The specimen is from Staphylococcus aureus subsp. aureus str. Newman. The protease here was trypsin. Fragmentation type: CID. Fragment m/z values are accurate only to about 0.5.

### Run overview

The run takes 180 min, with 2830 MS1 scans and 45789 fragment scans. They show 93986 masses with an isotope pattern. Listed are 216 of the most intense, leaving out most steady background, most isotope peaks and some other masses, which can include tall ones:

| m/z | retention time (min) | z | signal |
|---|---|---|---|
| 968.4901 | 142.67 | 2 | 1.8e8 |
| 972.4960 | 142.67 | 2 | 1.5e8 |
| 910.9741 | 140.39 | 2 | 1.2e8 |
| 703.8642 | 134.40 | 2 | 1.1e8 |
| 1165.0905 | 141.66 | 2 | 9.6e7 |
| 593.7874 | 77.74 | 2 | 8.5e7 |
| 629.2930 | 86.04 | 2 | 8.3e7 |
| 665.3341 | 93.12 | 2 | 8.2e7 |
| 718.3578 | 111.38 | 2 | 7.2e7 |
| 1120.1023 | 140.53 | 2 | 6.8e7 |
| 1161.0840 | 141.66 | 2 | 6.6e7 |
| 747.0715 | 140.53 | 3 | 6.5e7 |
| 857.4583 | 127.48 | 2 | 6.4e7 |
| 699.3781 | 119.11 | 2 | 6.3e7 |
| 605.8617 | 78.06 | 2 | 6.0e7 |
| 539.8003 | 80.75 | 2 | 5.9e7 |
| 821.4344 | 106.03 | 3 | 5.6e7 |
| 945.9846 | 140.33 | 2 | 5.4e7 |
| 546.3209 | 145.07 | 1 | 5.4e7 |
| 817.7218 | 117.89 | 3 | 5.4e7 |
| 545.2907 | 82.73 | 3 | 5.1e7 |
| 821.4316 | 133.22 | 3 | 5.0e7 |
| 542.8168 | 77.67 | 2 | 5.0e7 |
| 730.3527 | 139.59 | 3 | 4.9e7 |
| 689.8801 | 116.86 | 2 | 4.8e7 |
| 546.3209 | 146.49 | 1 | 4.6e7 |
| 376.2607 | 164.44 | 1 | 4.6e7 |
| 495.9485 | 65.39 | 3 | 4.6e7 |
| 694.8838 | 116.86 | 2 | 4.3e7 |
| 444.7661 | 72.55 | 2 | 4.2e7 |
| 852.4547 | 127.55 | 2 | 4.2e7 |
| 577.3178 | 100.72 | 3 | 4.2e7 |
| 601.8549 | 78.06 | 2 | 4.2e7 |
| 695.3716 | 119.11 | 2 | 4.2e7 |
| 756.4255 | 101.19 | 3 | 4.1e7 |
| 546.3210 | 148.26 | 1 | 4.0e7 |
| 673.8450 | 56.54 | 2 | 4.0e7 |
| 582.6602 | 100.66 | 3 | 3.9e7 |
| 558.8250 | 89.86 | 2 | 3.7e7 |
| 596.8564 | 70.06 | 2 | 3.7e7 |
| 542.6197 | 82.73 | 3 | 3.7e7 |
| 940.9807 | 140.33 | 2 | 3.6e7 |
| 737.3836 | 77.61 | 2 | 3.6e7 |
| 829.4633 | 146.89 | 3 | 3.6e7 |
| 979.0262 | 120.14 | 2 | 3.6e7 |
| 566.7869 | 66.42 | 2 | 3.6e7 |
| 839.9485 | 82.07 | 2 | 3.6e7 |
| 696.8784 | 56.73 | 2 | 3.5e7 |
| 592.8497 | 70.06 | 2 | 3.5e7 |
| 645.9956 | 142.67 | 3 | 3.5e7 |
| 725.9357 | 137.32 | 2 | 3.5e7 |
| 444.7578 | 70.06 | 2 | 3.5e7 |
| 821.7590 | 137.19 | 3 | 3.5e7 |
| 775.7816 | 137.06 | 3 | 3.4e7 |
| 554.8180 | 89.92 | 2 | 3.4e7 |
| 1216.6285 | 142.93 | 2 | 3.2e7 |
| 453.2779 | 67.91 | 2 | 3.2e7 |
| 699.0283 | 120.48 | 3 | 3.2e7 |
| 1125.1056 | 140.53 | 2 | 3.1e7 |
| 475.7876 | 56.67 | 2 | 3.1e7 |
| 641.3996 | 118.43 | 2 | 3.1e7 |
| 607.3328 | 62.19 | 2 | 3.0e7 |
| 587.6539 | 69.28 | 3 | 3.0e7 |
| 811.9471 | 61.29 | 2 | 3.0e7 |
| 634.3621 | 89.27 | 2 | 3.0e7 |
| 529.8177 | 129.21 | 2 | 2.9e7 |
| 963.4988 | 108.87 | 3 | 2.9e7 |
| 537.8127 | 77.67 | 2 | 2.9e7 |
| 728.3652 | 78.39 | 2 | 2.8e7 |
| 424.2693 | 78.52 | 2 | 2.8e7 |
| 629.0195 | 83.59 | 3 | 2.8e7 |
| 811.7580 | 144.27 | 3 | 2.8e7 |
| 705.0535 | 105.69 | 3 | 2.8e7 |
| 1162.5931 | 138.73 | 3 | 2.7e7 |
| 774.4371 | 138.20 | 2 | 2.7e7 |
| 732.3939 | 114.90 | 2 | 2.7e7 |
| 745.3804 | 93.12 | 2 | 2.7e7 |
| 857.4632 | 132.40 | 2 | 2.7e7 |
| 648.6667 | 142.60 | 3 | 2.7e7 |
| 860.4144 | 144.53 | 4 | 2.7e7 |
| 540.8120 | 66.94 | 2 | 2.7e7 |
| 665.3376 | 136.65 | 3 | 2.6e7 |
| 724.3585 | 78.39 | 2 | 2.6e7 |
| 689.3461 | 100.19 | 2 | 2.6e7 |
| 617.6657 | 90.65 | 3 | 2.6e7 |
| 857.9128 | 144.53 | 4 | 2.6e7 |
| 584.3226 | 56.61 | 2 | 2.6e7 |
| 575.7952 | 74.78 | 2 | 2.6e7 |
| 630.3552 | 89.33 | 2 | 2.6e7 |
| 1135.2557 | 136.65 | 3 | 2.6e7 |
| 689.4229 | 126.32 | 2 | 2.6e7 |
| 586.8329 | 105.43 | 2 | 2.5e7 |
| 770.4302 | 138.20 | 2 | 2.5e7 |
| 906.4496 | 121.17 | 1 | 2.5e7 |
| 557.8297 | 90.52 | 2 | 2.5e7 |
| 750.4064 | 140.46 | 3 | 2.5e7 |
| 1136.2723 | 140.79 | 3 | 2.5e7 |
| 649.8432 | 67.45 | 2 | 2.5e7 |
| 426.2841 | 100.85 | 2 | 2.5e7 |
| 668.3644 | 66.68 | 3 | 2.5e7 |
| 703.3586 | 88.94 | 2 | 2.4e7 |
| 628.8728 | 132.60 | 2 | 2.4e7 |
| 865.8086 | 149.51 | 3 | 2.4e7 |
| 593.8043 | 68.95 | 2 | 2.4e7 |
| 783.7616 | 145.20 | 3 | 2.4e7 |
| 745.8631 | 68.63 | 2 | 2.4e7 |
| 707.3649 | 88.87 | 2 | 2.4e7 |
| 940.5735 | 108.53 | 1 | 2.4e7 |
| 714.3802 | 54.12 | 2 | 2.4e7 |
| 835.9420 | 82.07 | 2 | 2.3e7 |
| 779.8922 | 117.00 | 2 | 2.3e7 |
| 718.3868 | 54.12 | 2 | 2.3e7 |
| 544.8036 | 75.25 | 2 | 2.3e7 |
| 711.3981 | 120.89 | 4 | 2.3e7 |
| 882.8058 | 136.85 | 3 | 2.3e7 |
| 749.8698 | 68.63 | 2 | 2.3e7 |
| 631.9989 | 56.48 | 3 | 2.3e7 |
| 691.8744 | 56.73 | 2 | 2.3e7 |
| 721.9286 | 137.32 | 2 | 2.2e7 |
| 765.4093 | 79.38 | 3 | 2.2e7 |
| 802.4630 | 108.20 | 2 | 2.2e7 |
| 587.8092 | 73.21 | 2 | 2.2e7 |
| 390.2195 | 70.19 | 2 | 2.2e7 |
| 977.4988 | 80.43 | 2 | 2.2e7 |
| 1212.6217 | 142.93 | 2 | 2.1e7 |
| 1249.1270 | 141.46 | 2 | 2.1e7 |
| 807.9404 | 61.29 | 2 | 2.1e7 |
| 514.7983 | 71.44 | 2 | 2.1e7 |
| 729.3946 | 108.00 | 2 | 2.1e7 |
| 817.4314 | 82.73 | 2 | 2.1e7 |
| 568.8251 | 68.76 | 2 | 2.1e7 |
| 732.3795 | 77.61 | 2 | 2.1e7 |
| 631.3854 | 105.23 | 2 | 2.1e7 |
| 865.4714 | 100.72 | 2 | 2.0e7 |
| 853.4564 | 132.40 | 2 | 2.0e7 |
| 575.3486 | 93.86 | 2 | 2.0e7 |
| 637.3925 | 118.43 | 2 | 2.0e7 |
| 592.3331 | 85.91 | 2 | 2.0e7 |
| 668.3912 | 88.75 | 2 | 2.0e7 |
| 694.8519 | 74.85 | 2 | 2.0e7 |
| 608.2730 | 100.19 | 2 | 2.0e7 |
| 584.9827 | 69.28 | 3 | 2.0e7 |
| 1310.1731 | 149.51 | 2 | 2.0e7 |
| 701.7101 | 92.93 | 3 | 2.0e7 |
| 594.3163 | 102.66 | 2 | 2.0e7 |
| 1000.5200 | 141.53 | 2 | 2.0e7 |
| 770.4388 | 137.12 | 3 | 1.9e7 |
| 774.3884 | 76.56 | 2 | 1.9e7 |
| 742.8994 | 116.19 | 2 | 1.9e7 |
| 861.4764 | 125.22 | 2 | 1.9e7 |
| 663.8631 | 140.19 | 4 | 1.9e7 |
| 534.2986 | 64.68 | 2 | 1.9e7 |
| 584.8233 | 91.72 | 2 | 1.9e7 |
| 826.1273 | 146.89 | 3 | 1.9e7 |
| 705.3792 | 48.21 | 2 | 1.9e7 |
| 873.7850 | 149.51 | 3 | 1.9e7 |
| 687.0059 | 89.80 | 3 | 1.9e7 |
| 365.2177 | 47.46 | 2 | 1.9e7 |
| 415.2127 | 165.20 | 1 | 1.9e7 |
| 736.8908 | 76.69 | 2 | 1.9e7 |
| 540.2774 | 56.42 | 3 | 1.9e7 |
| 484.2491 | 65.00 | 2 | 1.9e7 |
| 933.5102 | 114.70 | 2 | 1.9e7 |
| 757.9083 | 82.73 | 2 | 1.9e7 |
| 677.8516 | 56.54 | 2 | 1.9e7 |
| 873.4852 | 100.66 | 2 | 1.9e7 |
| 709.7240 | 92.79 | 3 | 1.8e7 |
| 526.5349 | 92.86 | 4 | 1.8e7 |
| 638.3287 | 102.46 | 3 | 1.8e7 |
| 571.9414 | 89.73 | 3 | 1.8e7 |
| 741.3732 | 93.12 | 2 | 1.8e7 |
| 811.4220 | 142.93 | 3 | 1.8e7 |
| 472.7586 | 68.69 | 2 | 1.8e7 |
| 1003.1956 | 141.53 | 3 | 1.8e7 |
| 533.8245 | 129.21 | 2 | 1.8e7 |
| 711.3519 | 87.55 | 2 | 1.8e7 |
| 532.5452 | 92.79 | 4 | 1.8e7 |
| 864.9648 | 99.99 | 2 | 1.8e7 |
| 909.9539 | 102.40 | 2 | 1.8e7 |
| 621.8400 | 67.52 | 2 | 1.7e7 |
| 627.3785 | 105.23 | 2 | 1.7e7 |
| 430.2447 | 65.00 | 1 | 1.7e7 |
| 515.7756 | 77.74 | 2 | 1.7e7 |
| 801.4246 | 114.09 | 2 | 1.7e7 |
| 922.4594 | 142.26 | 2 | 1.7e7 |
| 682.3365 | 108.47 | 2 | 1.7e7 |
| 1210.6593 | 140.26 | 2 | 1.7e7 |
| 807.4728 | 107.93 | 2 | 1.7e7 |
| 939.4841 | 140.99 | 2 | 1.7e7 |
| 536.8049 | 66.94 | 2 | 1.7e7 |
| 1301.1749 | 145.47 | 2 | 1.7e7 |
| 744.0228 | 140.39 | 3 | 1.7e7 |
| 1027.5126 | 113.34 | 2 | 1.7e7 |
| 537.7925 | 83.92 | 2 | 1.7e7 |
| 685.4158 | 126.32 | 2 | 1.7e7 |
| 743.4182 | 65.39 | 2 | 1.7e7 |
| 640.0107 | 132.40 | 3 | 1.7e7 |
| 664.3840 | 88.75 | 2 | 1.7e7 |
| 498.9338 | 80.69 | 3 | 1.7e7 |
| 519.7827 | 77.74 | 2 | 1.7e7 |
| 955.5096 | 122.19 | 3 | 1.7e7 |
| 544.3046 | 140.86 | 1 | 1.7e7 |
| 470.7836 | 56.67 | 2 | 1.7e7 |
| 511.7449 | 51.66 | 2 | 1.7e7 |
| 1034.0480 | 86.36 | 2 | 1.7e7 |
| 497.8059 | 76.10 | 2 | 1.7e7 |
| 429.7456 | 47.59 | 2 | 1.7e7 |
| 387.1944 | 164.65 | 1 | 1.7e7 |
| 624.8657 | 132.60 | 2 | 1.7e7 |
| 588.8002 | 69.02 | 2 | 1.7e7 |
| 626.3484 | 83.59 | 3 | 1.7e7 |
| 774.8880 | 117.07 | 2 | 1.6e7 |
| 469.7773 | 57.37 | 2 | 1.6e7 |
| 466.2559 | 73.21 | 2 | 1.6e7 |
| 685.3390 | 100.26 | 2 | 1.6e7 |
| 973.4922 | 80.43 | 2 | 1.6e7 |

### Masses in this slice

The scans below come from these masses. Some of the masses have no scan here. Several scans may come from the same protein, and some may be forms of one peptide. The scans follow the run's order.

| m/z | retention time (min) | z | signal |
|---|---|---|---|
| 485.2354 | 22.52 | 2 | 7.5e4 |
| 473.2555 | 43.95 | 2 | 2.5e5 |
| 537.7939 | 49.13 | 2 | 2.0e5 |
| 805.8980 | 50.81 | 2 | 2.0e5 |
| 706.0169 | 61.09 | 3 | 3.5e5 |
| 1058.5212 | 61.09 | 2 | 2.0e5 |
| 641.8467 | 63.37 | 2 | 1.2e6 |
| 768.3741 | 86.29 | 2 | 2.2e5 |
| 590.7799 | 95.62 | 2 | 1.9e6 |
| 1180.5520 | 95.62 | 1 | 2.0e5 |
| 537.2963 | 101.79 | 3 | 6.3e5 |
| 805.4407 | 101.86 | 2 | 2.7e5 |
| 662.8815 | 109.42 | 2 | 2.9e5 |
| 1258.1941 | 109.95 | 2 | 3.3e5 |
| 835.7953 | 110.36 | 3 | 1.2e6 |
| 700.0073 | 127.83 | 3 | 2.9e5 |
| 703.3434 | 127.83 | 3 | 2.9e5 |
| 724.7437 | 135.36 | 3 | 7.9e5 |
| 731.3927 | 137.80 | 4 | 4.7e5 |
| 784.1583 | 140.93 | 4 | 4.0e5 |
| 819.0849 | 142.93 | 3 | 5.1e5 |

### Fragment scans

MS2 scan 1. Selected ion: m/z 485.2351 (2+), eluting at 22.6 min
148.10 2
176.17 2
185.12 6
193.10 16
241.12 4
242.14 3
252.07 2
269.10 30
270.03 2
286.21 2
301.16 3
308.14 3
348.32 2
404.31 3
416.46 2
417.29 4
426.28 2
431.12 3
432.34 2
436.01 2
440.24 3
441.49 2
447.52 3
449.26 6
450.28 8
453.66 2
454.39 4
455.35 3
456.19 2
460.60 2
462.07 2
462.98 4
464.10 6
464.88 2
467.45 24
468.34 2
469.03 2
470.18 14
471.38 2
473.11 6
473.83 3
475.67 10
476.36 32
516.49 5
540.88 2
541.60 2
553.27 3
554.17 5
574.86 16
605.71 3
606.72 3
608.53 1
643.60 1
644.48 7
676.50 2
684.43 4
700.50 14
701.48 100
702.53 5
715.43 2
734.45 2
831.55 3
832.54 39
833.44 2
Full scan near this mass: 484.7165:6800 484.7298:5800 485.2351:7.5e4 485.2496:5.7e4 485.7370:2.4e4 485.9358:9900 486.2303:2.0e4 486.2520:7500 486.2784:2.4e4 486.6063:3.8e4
Matched peaks:
y6+	701.48
y7+	832.54
prec-H2O++	476.36
b2+	269.10
y5+	644.48
y1+	185.12
y6+ isotope	702.53
y4+	516.49
y3+	417.29
b4+	454.39
y2+	286.21
y7+ isotope	833.44
Possible peptides:
#1 HMGQVMTR[+10.0083] (prob. 0.99)
Protein: Transcriptional regulatory protein WalR (walR, A6QD57)

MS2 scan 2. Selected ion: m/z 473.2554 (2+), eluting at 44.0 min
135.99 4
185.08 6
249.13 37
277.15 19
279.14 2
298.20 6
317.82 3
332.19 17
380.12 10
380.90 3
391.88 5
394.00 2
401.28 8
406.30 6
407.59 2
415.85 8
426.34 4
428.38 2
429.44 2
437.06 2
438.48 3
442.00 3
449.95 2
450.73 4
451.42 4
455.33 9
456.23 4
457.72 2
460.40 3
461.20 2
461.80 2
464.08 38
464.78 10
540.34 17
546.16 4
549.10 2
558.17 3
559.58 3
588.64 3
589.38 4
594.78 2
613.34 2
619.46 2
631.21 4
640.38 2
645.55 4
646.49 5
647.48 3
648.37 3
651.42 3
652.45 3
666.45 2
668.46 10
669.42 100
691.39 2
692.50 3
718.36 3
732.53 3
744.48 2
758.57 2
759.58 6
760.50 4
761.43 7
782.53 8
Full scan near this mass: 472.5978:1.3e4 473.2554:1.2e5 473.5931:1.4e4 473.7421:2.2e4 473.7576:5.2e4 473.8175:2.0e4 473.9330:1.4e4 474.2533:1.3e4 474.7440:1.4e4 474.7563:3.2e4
Matched peaks:
y5+	669.42
prec-H2O++	464.08
a2+	249.13
b2+	277.15
y4+	540.34
y6+	782.53
b6+	761.43
y2+	298.20
y1+	185.08
b3+	406.30
y3+	426.34
b5+	648.37
y5-NH3+	652.45
y5-H2O+	651.42
b6-NH3+	744.48
Possible peptides:
#1 YLENQIR[+10.0083] (prob. 0.99)
Protein: GTPase Der (der, A6QH24)

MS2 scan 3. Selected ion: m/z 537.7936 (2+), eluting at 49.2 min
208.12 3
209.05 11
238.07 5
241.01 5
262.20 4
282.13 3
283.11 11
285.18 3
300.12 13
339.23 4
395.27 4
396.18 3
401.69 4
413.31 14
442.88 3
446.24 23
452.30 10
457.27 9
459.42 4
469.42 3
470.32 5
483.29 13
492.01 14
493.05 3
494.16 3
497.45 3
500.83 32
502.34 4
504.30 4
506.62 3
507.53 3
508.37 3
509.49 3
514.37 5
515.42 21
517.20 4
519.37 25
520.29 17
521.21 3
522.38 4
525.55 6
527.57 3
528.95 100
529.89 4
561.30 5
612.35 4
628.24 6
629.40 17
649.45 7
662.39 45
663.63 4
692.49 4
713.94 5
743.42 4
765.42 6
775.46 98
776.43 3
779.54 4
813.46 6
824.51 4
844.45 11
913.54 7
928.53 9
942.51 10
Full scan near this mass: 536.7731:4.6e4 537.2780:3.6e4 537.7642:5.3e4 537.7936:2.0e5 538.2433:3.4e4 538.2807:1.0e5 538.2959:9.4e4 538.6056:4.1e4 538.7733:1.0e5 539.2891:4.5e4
Matched peaks:
prec-H2O++	528.95
y7+	775.46
y6+	662.39
y4+	446.24
b5+	629.40
b3+	413.31
b2+	300.12
b2-NH3+	283.11
y8++	452.30
b8+	928.53
b7+	813.46
b4+	514.37
y5+	561.30
y2+	262.20
b3-H2O+	395.27
b5-NH3+	612.35
b2-H2O+	282.13
y7+ isotope	776.43
Possible peptides:
#1 [+57.0215]-NKITDAIDK (prob. 0.85)
#2 anything else (prob. 0.15)
Protein: a variant or close relative of CsbD family protein (GF572_07950, A0A6A8FZF4)

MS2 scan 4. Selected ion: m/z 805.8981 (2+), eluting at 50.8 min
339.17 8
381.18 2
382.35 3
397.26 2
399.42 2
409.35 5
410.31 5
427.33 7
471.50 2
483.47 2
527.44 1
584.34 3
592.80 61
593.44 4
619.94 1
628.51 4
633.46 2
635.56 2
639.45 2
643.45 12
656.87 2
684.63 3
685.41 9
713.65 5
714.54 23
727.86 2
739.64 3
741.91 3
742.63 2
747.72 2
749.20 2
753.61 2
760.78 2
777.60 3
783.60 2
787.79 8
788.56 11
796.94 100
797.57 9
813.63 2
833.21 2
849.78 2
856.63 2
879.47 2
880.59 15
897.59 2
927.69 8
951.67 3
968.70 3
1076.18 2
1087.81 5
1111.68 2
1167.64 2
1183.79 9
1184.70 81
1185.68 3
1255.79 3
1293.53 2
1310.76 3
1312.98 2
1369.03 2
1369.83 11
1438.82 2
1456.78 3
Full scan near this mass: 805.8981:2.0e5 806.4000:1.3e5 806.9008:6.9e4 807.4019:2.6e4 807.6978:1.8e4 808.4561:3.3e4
Matched peaks:
prec-H2O++	796.94
y10+	1184.70
y10++	592.80
y6+	714.54
b9-NH3+	880.59
y5+	643.45
y13+	1369.83
y13++	685.41
b4-NH3+	339.17
y8+	927.69
b5+	427.33
b5-H2O+	409.35
y9+	1087.81
y11++	628.51
b10-NH3+	951.67
y10+ isotope	1185.68
b13-H2O+	1310.76
y3+	382.35
y11+	1255.79
b10+	968.70
b14+	1456.78
y7+	813.63
y12++	656.87
b9-H2O+	879.47
y4+	483.47
b9+	897.59
a5+	399.42
y10-NH3+	1167.64
b14-H2O+	1438.82
Possible peptides:
#1 QIGGAPC[+57.0215]NVAC[+57.0215]TVQK[+8.0142] (prob. 0.99)
Protein: Uncharacterized protein (NWMN_1947, A0A0H3K9I5)

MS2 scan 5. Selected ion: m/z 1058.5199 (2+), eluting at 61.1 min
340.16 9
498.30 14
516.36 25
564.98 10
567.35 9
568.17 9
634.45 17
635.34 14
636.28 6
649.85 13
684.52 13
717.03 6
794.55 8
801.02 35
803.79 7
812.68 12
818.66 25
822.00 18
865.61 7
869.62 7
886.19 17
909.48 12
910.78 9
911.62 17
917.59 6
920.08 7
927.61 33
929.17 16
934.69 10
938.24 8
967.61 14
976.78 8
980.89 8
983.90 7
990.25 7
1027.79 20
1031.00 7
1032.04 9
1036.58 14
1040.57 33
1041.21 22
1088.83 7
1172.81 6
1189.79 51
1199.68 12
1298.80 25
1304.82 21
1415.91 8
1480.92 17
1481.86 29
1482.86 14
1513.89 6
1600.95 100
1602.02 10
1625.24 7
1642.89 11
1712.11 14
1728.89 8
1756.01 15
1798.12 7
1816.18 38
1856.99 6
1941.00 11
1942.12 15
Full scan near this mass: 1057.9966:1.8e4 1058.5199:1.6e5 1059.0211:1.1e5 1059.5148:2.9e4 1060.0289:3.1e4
Matched peaks:
y15+	1600.95
y11+	1189.79
y17+	1816.18
y15++	801.02
b8+	927.61
b4+	516.36
y7+	818.66
b12+	1298.80
y12+	1304.82
b15++	822.00
b17++	929.17
a18+	1942.12
b16+	1756.01
b4-H2O+	498.30
y16-NH3+	1712.11
b6+	684.52
b8-H2O+	909.48
b11+	1199.68
b7+	812.68
b15+	1642.89
y15+ isotope	1602.02
y13-NH3+	1415.91
b7-H2O+	794.55
y18++	990.25
b16-H2O++	869.62
y17-H2O+	1798.12
b17-H2O++	920.08
y10+	1088.83
y11-NH3+	1172.81
b17+	1856.99
y8+	917.59
y13++	717.03
b14+	1513.89
Possible peptides:
#1 HYSQPAQDTGNVTNEITIK (prob. 0.99)
Protein: Transcriptional regulatory protein WalR (walR, A6QD57)

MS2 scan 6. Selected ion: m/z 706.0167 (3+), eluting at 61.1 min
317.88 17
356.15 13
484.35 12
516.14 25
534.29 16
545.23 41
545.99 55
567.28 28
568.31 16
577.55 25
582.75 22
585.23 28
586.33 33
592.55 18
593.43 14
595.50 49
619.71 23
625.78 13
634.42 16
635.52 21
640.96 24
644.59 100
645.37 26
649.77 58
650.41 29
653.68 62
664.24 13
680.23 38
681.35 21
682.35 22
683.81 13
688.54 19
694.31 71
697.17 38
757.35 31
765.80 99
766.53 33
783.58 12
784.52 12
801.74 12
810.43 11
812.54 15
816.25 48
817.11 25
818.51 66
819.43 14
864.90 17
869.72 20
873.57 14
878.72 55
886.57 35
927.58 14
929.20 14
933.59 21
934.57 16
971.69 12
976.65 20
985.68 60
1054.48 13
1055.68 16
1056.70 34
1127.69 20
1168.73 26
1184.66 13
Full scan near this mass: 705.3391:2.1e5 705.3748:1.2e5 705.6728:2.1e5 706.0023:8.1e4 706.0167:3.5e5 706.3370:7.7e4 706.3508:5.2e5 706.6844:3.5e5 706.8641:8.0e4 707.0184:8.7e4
Same neutral mass as scan 5, at another charge and at about the same time. Recurring here: that scan's b7+, b8+, b17++ and y7+.
Matched peaks:
y7+	818.51
b18++	985.68
b12++	649.77
b16++	878.72
y11++	595.50
y10++	545.23
b14++	757.35
a5+ or y5-H2O+	585.23
b4+ or y9++	516.14
b12-H2O++	640.96
b18-H2O++	976.65
y16++	864.90
b7+	812.54
b8+	927.58
y7+ isotope	819.43
b17++	929.20
Possible peptides:
#1 HYSQPAQDTGNVTNEITIK (prob. 0.99)
Protein: Transcriptional regulatory protein WalR (walR, A6QD57)

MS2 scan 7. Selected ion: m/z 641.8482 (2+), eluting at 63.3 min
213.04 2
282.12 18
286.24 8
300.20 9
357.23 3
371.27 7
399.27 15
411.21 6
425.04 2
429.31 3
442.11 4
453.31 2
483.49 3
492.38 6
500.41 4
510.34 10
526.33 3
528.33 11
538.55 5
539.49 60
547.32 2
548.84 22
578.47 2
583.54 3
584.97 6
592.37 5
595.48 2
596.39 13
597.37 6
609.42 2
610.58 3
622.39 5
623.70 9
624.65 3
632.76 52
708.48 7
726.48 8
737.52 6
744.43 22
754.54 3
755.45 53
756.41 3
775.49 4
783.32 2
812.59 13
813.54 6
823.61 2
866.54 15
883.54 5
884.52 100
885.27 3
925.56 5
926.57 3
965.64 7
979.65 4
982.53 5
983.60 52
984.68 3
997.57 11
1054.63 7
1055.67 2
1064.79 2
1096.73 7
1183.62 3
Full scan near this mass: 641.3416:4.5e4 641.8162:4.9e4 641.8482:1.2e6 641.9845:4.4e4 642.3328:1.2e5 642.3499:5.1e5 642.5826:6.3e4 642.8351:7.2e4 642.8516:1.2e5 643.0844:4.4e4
Matched peaks:
y8+	884.52
y5+	539.49
y7+	755.45
prec-H2O++	632.76
y9+	983.60
b7+	744.43
y10++	548.84
b3-H2O+	282.12
b4+	399.27
y8-H2O+	866.54
b5+	528.33
b10+	997.57
b5-H2O+	510.34
b3+	300.20
y2+	286.24
b7-H2O+	726.48
a4+	371.27
y9-H2O+	965.64
y10+	1096.73
y7-H2O+	737.52
y9++	492.38
y11++	592.37
y6-H2O+	622.39
a5+	500.41
b10-H2O+	979.65
y11+	1183.62
y7+ isotope	756.41
y9+ isotope	984.68
b8-H2O+	823.61
Possible peptides:
#1 VSIVEDTPGVTR[+10.0083] (prob. 0.99)
Protein: GTPase Der (der, A6QH24)

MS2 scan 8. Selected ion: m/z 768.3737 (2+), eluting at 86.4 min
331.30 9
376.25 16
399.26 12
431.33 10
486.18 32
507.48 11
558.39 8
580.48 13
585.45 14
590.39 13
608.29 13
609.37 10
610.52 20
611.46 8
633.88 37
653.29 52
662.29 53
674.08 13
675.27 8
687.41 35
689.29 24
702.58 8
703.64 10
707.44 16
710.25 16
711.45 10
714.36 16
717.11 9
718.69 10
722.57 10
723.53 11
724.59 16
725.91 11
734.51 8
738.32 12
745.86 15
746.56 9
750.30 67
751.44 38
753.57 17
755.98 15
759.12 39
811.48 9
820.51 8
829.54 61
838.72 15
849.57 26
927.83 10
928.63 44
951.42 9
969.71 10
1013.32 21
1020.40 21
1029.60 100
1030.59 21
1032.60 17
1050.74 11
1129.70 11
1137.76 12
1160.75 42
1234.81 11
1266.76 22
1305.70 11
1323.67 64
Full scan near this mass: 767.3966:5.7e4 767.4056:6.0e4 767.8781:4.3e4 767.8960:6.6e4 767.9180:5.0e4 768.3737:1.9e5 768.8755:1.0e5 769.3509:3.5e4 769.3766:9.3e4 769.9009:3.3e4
Matched peaks:
y9+	1029.60
y11+	1323.67
y7+	829.54
y11++	662.29
y8+	928.63
y10+	1160.75
prec-H2O++	759.12
y4+	486.18
y9+ isotope	1030.59
b9-H2O+	1032.60
b3+	376.25
y6+	714.36
b6+	707.44
y5+	585.45
a5+	580.48
b5-H2O+	590.39
b5+	608.29
y3+	399.26
b10+	1137.76
y11-H2O+	1305.70
b4+	507.48
b9+	1050.74
b11-H2O+	1234.81
b8+	951.42
y7-H2O+	811.48
Possible peptides:
#1 VLYMTVDEVSDEK[+8.0142] (prob. 0.99)
Protein: Phosphoribosylformylglycinamidine synthase subunit PurS (purS, A0A0H3JUS1)

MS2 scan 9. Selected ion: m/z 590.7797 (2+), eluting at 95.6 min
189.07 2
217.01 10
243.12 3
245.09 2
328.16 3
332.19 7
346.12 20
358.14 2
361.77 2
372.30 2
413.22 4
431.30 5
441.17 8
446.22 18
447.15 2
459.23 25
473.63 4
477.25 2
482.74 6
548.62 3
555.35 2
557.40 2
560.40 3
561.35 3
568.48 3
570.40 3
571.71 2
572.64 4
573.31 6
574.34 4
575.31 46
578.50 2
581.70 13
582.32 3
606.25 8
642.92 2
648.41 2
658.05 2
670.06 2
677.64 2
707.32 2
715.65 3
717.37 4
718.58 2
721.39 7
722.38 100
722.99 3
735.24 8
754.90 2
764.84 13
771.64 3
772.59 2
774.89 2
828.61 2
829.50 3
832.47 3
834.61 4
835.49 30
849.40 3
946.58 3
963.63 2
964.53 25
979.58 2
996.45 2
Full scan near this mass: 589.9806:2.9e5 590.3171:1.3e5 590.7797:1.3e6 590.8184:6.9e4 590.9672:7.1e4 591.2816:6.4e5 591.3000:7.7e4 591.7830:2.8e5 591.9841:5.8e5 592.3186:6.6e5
Matched peaks:
y5+	722.38
y4+	575.31
y6+	835.49
y7+	964.53
b4+	459.23
b3+	346.12
y3+	446.22
prec-H2O++	581.70
b2+	217.01
b6+	735.24
b4-H2O+	441.17
b5+	606.25
y2+	332.19
y7++	482.74
b6-H2O+	717.37
b7+	849.40
b3-H2O+	328.16
b8+	996.45
a2+	189.07
y3+ isotope	447.15
Possible peptides:
#1 TDELFENFR[+10.0083] (prob. 0.99)
Protein: Uncharacterized N-acetyltransferase SAV1176 (SAV1176, Q931T2) (or a close relative)

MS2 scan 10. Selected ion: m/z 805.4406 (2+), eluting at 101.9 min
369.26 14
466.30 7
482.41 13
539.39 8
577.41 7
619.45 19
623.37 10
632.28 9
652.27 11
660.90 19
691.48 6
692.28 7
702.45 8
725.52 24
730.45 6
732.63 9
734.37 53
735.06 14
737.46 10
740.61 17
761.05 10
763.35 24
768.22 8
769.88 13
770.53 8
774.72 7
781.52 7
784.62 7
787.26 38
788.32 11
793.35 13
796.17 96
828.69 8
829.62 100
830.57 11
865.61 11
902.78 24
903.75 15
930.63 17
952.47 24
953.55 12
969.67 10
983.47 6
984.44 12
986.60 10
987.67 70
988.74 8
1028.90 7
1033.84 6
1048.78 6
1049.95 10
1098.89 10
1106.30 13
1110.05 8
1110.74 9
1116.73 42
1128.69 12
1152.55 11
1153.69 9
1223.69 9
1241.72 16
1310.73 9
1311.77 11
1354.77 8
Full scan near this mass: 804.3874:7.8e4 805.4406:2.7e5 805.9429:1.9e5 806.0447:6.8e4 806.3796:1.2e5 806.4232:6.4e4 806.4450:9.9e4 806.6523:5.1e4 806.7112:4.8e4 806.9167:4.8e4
Matched peaks:
y7+	829.62
prec-H2O++	796.17
y9+	987.67
y13++	734.37
y10+	1116.73
b8-H2O+	763.35
y5+	619.45
y12++	660.90
y8+	930.63
b12+	1241.72
y3+	369.26
y4+	482.41
b11+	1128.69
y7+ isotope	830.57
b6+	623.37
y9-H2O+	969.67
b12-H2O+	1223.69
y6+	732.63
b13+	1354.77
y9+ isotope	988.74
b8+	781.52
a5+	466.30
Possible peptides:
#1 AAFGFEGTPIHIIAR[+10.0083] (prob. 0.99)
Protein: GTPase Der (der, A6QH24)

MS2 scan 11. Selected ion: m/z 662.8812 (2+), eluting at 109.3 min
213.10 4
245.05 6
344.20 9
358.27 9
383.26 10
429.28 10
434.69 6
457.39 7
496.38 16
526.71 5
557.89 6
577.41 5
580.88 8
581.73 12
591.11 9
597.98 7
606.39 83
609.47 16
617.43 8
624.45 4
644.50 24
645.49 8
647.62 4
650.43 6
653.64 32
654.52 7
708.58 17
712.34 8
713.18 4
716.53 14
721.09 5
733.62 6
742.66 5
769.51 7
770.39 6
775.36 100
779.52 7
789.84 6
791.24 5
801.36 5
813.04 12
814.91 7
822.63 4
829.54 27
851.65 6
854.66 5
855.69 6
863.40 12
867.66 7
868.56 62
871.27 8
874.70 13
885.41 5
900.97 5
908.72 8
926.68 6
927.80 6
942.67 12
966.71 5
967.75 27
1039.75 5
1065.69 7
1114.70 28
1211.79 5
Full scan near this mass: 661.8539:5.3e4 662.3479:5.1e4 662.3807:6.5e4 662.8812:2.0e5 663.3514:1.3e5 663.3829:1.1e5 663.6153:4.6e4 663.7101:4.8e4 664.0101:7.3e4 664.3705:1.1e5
Matched peaks:
y10++	606.39
y7+	868.56
prec-H2O++	653.64
y9+	1114.70
y8+	967.75
b7+	829.54
y6+	708.58
y4+	496.38
y5+	609.47
b6+	716.53
b8+	942.67
y3+	383.26
a4+	429.28
b3+	358.27
b5+	617.43
b4+	457.39
y9++	557.89
y10+	1211.79
b9-NH3+	1039.75
Possible peptides:
#1 LPFVC[+57.0215]VIINNK[+8.0142] (prob. 0.99)
Protein: 2-oxoisovalerate dehydrogenase subunit alpha (NWMN_1423, A0A0H3K8A9)

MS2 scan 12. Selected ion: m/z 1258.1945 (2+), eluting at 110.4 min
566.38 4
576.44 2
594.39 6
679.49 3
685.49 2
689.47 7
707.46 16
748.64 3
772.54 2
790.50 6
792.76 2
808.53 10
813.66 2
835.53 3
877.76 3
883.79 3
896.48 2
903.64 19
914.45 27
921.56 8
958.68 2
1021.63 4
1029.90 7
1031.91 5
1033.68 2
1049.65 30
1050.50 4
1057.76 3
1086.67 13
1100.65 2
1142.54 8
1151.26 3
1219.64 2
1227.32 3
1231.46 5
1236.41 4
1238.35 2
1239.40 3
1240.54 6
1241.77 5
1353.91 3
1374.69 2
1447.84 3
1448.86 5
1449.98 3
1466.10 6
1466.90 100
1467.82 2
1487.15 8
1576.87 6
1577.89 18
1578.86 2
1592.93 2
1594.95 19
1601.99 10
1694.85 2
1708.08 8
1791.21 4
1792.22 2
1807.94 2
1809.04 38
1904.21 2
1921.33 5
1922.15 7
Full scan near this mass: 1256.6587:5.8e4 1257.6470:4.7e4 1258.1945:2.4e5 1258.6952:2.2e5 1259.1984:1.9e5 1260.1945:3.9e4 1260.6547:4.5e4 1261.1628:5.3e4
Matched peaks:
y13+	1466.90
y16+	1809.04
b9+	1049.65
y8+	914.45
b8-H2O+	903.64
y14+	1594.95
y14-NH3+	1577.89
b6+	707.46
y19++	1086.67
b7+	808.53
b14+	1601.99
y15+	1708.08
b8+	921.56
b6-H2O+	689.47
y17+	1922.15
b7-H2O+	790.50
b5+	594.39
y14-H2O+	1576.87
y13-H2O+	1448.86
a9+	1021.63
b9+ isotope	1050.50
a5+	566.38
y20++	1151.26
a6+	679.49
y13-H2O+ isotope	1449.98
y17-H2O+	1904.21
y14-NH3+ isotope	1578.86
y6+	685.49
b5-H2O+	576.44
y13+ isotope	1467.82
y7+	813.66
Possible peptides:
#1 TIELHITLQPQVLDTQGQTLTR[+10.0083] (prob. 0.99)
Protein: Phosphoribosylformylglycinamidine synthase subunit PurS (purS, A0A0H3JUS1)

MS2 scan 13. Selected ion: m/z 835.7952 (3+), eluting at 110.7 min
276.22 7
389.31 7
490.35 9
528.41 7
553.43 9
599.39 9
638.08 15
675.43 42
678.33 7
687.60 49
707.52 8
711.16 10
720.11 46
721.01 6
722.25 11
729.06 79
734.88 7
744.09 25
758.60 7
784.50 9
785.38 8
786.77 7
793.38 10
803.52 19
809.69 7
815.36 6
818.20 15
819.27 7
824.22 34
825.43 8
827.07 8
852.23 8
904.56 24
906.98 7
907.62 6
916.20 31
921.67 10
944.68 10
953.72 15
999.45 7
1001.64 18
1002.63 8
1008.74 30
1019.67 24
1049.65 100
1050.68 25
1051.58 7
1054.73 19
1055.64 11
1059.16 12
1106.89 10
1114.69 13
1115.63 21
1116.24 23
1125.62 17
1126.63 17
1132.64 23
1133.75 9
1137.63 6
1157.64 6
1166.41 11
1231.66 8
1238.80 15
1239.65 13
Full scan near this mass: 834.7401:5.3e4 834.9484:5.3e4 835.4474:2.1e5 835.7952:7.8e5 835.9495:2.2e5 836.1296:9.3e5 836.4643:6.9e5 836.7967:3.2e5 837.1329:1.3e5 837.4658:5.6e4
Compared with scan 12, this peptide measures about 10.01 Da lighter. Recurring here: scan 12's b6+, b8+ and b9+. Moved by the same mass: scan 12's y6+ to 675.43, y7+ to 803.52, y8+ to 904.56.
Matched peaks:
b9+	1049.65
y13++	729.06
b12++	687.60
y13-H2O++	720.11
y6+	675.43
b16++	916.20
b18++	1008.74
b9+ isotope	1050.68
b13++	744.09
y9+	1019.67
y8+	904.56
y10+	1132.64
b20++ or y10-NH3+	1115.63
y7+	803.52
y9-H2O+	1001.64
b11++	638.08
y10-H2O+	1114.69
b19++	1059.16
b21++	1166.41
b17++	944.68
b8+	921.67
b20-H2O++	1106.89
y4+	490.35
y10+ isotope	1133.75
y9-H2O+ isotope	1002.63
y11+	1231.66
b15++	852.23
b6+	707.52
b16-H2O++	906.98
y3+	389.31
y2+	276.22
Possible peptides:
#1 TIELHITLQPQVLDTQGQTLTR (prob. 0.99)
Protein: Phosphoribosylformylglycinamidine synthase subunit PurS (purS, A0A0H3JUS1)

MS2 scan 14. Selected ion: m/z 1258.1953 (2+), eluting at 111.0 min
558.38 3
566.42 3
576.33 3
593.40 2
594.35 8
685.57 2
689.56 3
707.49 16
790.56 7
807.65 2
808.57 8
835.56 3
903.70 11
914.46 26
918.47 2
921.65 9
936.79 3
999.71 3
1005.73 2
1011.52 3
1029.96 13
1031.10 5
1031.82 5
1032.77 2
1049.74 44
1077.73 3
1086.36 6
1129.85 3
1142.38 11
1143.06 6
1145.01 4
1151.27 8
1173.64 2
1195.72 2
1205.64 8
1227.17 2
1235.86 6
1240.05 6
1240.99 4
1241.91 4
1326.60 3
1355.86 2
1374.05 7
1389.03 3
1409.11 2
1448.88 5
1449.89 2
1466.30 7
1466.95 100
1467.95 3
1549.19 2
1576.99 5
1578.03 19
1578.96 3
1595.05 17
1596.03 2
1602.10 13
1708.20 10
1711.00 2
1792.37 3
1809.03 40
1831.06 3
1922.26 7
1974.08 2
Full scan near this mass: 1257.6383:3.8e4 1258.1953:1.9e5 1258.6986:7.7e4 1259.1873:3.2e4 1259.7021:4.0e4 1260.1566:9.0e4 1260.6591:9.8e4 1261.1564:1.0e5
The same precursor as scan 12. Recurring here: scan 12's y6+, y8+, y13+, y14+, y15+, y16+, y17+ and y20++.
Matched peaks:
y13+	1466.95
b9+	1049.74
y16+	1809.03
y8+	914.46
y14-NH3+	1578.03
y14+	1595.05
b6+	707.49
b14+	1602.10
y18++ or y9+	1029.96
b8-H2O+	903.70
y20-H2O++	1142.38
y15+	1708.20
b8+	921.65
y20++	1151.27
b5+	594.35
b7+	808.57
b7-H2O+	790.56
b12+	1374.05
y17+	1922.26
y13-H2O+	1448.88
b9-H2O+	1031.82
y14-H2O+	1576.99
y11+	1241.91
b10-NH3+	1129.85
b16+	1831.06
y14-NH3+ isotope	1578.96
a5+	566.42
y13+ isotope	1467.95
b6-H2O+	689.56
y9-H2O+	1011.52
b5-H2O+	576.33
b12-H2O+	1355.86
y14+ isotope	1596.03
y6+	685.57
Possible peptides:
#1 TIELHITLQPQVLDTQGQTLTR[+10.0083] (prob. 0.99)
Protein: Phosphoribosylformylglycinamidine synthase subunit PurS (purS, A0A0H3JUS1)

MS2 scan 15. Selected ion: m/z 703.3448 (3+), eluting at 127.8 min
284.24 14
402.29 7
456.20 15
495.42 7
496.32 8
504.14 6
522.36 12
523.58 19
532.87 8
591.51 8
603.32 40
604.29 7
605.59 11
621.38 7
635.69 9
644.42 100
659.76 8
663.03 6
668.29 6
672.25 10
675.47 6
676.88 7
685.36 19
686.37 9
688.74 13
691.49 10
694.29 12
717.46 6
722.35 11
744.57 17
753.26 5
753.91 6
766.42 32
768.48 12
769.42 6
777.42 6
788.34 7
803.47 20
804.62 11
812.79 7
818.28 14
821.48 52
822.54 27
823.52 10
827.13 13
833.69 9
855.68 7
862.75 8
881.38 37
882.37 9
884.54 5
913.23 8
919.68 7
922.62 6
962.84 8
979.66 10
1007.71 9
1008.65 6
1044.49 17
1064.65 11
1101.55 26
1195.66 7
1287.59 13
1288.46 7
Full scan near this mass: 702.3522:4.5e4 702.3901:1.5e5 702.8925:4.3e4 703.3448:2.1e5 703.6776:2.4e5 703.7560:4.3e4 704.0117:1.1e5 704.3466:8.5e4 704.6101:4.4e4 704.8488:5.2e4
Matched peaks:
y10++	644.42
b7+	821.48
y5+	603.32
y7+	881.38
y6+	766.42
b7+ isotope	822.54
y9+	1101.55
b7-H2O+	803.47
y12++ or b12-H2O++	744.57
y8+	1044.49
y4+	456.20
y2+	284.24
y10+	1287.59
b13++	827.13
b7-H2O+ isotope	804.62
b9+	1064.65
b6+	722.35
b11++	672.25
y7+ isotope	882.37
b9++	532.87
b5+	621.38
y10+ isotope	1288.46
b8-H2O++	495.42
b11-H2O++	663.03
Possible peptides:
#1 EHLLQTVWGYDYFGDVR[+10.0083] (prob. 0.99)
Protein: Transcriptional regulatory protein WalR (walR, A6QD57)

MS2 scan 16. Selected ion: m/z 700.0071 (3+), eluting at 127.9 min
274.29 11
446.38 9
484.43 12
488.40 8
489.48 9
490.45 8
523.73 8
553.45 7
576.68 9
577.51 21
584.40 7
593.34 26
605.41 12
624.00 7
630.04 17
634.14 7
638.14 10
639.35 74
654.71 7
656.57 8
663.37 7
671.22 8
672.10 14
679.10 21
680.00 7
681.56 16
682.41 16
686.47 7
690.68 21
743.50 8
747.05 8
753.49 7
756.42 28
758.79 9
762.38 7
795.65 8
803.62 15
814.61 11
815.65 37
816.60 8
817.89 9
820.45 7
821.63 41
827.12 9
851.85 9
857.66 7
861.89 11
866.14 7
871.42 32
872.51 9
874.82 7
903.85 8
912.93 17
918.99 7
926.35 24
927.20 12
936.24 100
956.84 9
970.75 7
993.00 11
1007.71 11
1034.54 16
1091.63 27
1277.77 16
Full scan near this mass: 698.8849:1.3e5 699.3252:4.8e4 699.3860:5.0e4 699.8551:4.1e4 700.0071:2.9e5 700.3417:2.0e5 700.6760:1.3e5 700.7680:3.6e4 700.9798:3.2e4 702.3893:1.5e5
Relative to scan 15, this peptide measures about 10.01 Da lighter. The peaks in common include that scan's b7+, b11++ and b13++. Shifted by that mass: scan 15's y2+ to 274.29, y4+ to 446.38, y5+ to 593.34, y6+ to 756.42, y7+ to 871.42.
Matched peaks:
y10++	639.35
b7+	821.63
y7+	871.42
y6+	756.42
y9+	1091.63
y5+	593.34
b15++	912.93
y8+	1034.54
y10+	1277.77
y13++ or b7-H2O+	803.62
b11++	672.10
b10-H2O++	605.41
y2+	274.29
b8+	1007.71
y4+	446.38
y7+ isotope	872.51
b13++	827.12
b12++	753.49
Possible peptides:
#1 EHLLQTVWGYDYFGDVR (prob. 0.99)
Protein: Transcriptional regulatory protein WalR (walR, A6QD57)

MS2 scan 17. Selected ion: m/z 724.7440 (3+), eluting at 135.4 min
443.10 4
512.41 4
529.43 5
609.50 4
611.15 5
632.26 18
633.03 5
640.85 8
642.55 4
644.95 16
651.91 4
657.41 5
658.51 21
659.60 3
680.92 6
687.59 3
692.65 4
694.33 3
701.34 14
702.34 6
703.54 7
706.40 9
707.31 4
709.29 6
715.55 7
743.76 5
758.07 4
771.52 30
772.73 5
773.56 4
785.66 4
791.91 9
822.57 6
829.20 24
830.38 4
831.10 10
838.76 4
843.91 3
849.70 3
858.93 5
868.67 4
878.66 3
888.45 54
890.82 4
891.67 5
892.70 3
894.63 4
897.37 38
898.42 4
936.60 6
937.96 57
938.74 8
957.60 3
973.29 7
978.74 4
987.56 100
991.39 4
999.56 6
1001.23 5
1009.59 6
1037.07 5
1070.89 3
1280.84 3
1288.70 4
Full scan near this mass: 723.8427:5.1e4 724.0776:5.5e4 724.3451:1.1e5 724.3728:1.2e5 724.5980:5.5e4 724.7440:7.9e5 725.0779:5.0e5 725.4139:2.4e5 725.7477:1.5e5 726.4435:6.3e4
Matched peaks:
y17++	987.56
y16++	937.96
y15++	888.45
y6+	771.52
y5+	658.51
y11-H2O++ or y11-NH3++	632.26
b12++	644.95
b13++	701.34
y14++	831.10
b18++	1009.59
y8+	999.56
y4+	529.43
b12+	1288.70
b14++	758.07
y5+ isotope	659.60
y11+	1280.84
Possible peptides:
#1 VVVVDDEK[+8.0142]PIADILEFNLK[+8.0142] (prob. 0.99)
Protein: Transcriptional regulatory protein WalR (walR, A6QD57)

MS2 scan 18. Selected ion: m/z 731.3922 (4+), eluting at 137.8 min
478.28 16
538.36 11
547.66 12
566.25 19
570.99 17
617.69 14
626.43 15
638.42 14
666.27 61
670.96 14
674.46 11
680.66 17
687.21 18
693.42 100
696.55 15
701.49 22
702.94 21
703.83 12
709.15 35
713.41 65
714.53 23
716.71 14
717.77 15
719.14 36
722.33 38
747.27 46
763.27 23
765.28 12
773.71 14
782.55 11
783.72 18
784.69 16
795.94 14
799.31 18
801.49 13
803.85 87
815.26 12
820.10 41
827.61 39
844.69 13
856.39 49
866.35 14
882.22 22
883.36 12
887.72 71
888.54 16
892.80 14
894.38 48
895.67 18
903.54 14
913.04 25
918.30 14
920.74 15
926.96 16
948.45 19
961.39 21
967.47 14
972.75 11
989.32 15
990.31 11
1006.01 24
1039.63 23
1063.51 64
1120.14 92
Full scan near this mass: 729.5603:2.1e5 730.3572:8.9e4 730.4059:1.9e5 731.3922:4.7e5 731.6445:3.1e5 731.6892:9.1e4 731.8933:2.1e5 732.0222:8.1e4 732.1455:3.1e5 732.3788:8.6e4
Matched peaks:
y19++	1120.14
y21+++	803.85
y18++	1063.51
y19+++	747.27
y14++	820.10
y22+++	827.61
y15++	913.04
y17++	1006.01
y16++	948.45
b17++	920.74
Possible peptides:
#1 ELLSAGIIDDAWLAEIEAEHK[+8.0142]DIINK[+8.0142] (prob. 0.99)
Protein: 2-oxoisovalerate dehydrogenase subunit alpha (NWMN_1423, A0A0H3K8A9)

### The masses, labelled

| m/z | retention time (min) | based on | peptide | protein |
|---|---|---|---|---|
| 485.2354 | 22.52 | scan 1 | HMGQVMTR[+10.0083] | walR |
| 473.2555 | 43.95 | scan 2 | YLENQIR[+10.0083] | der |
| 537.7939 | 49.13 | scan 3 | [+57.0215]-NKITDAIDK | a variant or close relative of CsbD family protein (A0A6A8FZF4) |
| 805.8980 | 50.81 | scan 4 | QIGGAPC[+57.0215]NVAC[+57.0215]TVQK[+8.0142] | Uncharacterized protein (A0A0H3K9I5) |
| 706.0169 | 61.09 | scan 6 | HYSQPAQDTGNVTNEITIK | walR |
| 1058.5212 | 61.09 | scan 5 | HYSQPAQDTGNVTNEITIK | walR |
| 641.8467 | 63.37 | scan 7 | VSIVEDTPGVTR[+10.0083] | der |
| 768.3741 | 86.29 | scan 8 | VLYMTVDEVSDEK[+8.0142] | purS |
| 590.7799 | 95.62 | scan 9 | TDELFENFR[+10.0083] | SAV1176 (or a close relative) |
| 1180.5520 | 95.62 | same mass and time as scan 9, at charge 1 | TDELFENFR[+10.0083] | SAV1176 (or a close relative) |
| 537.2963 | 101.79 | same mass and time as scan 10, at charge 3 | AAFGFEGTPIHIIAR[+10.0083] | der |
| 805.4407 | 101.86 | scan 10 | AAFGFEGTPIHIIAR[+10.0083] | der |
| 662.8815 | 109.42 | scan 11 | LPFVC[+57.0215]VIINNK[+8.0142] | 2-oxoisovalerate dehydrogenase subunit alpha (A0A0H3K8A9) |
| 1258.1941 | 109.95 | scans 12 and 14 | TIELHITLQPQVLDTQGQTLTR[+10.0083] | purS |
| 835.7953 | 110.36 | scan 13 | TIELHITLQPQVLDTQGQTLTR | purS |
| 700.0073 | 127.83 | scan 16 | EHLLQTVWGYDYFGDVR | walR |
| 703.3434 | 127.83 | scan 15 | EHLLQTVWGYDYFGDVR[+10.0083] | walR |
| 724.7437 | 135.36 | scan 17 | VVVVDDEK[+8.0142]PIADILEFNLK[+8.0142] | walR |
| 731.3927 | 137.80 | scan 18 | ELLSAGIIDDAWLAEIEAEHK[+8.0142]DIINK[+8.0142] | 2-oxoisovalerate dehydrogenase subunit alpha (A0A0H3K8A9) |
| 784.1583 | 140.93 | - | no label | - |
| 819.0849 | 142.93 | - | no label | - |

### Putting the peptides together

- Scans 1, 5, 6, 15, 16 and 17: 4 peptides of Transcriptional regulatory protein WalR (walR, A6QD57). These scans cover residues 5-23, 120-138 and 172-196 of its 233 residues.
- Scans 2, 7 and 10: 3 peptides of GTPase Der (der, A6QH24). These scans cover residues 28-39 and 412-433 of its 436 residues.
- Scans 8, 12, 13 and 14: 2 peptides of Phosphoribosylformylglycinamidine synthase subunit PurS (purS, A0A0H3JUS1). These scans cover residues 3-24 and 42-54 of its 87 residues.
- Scans 11 and 18: 2 peptides of 2-oxoisovalerate dehydrogenase subunit alpha (NWMN_1423, A0A0H3K8A9). These scans cover residues 171-181 and 278-303 of its 330 residues.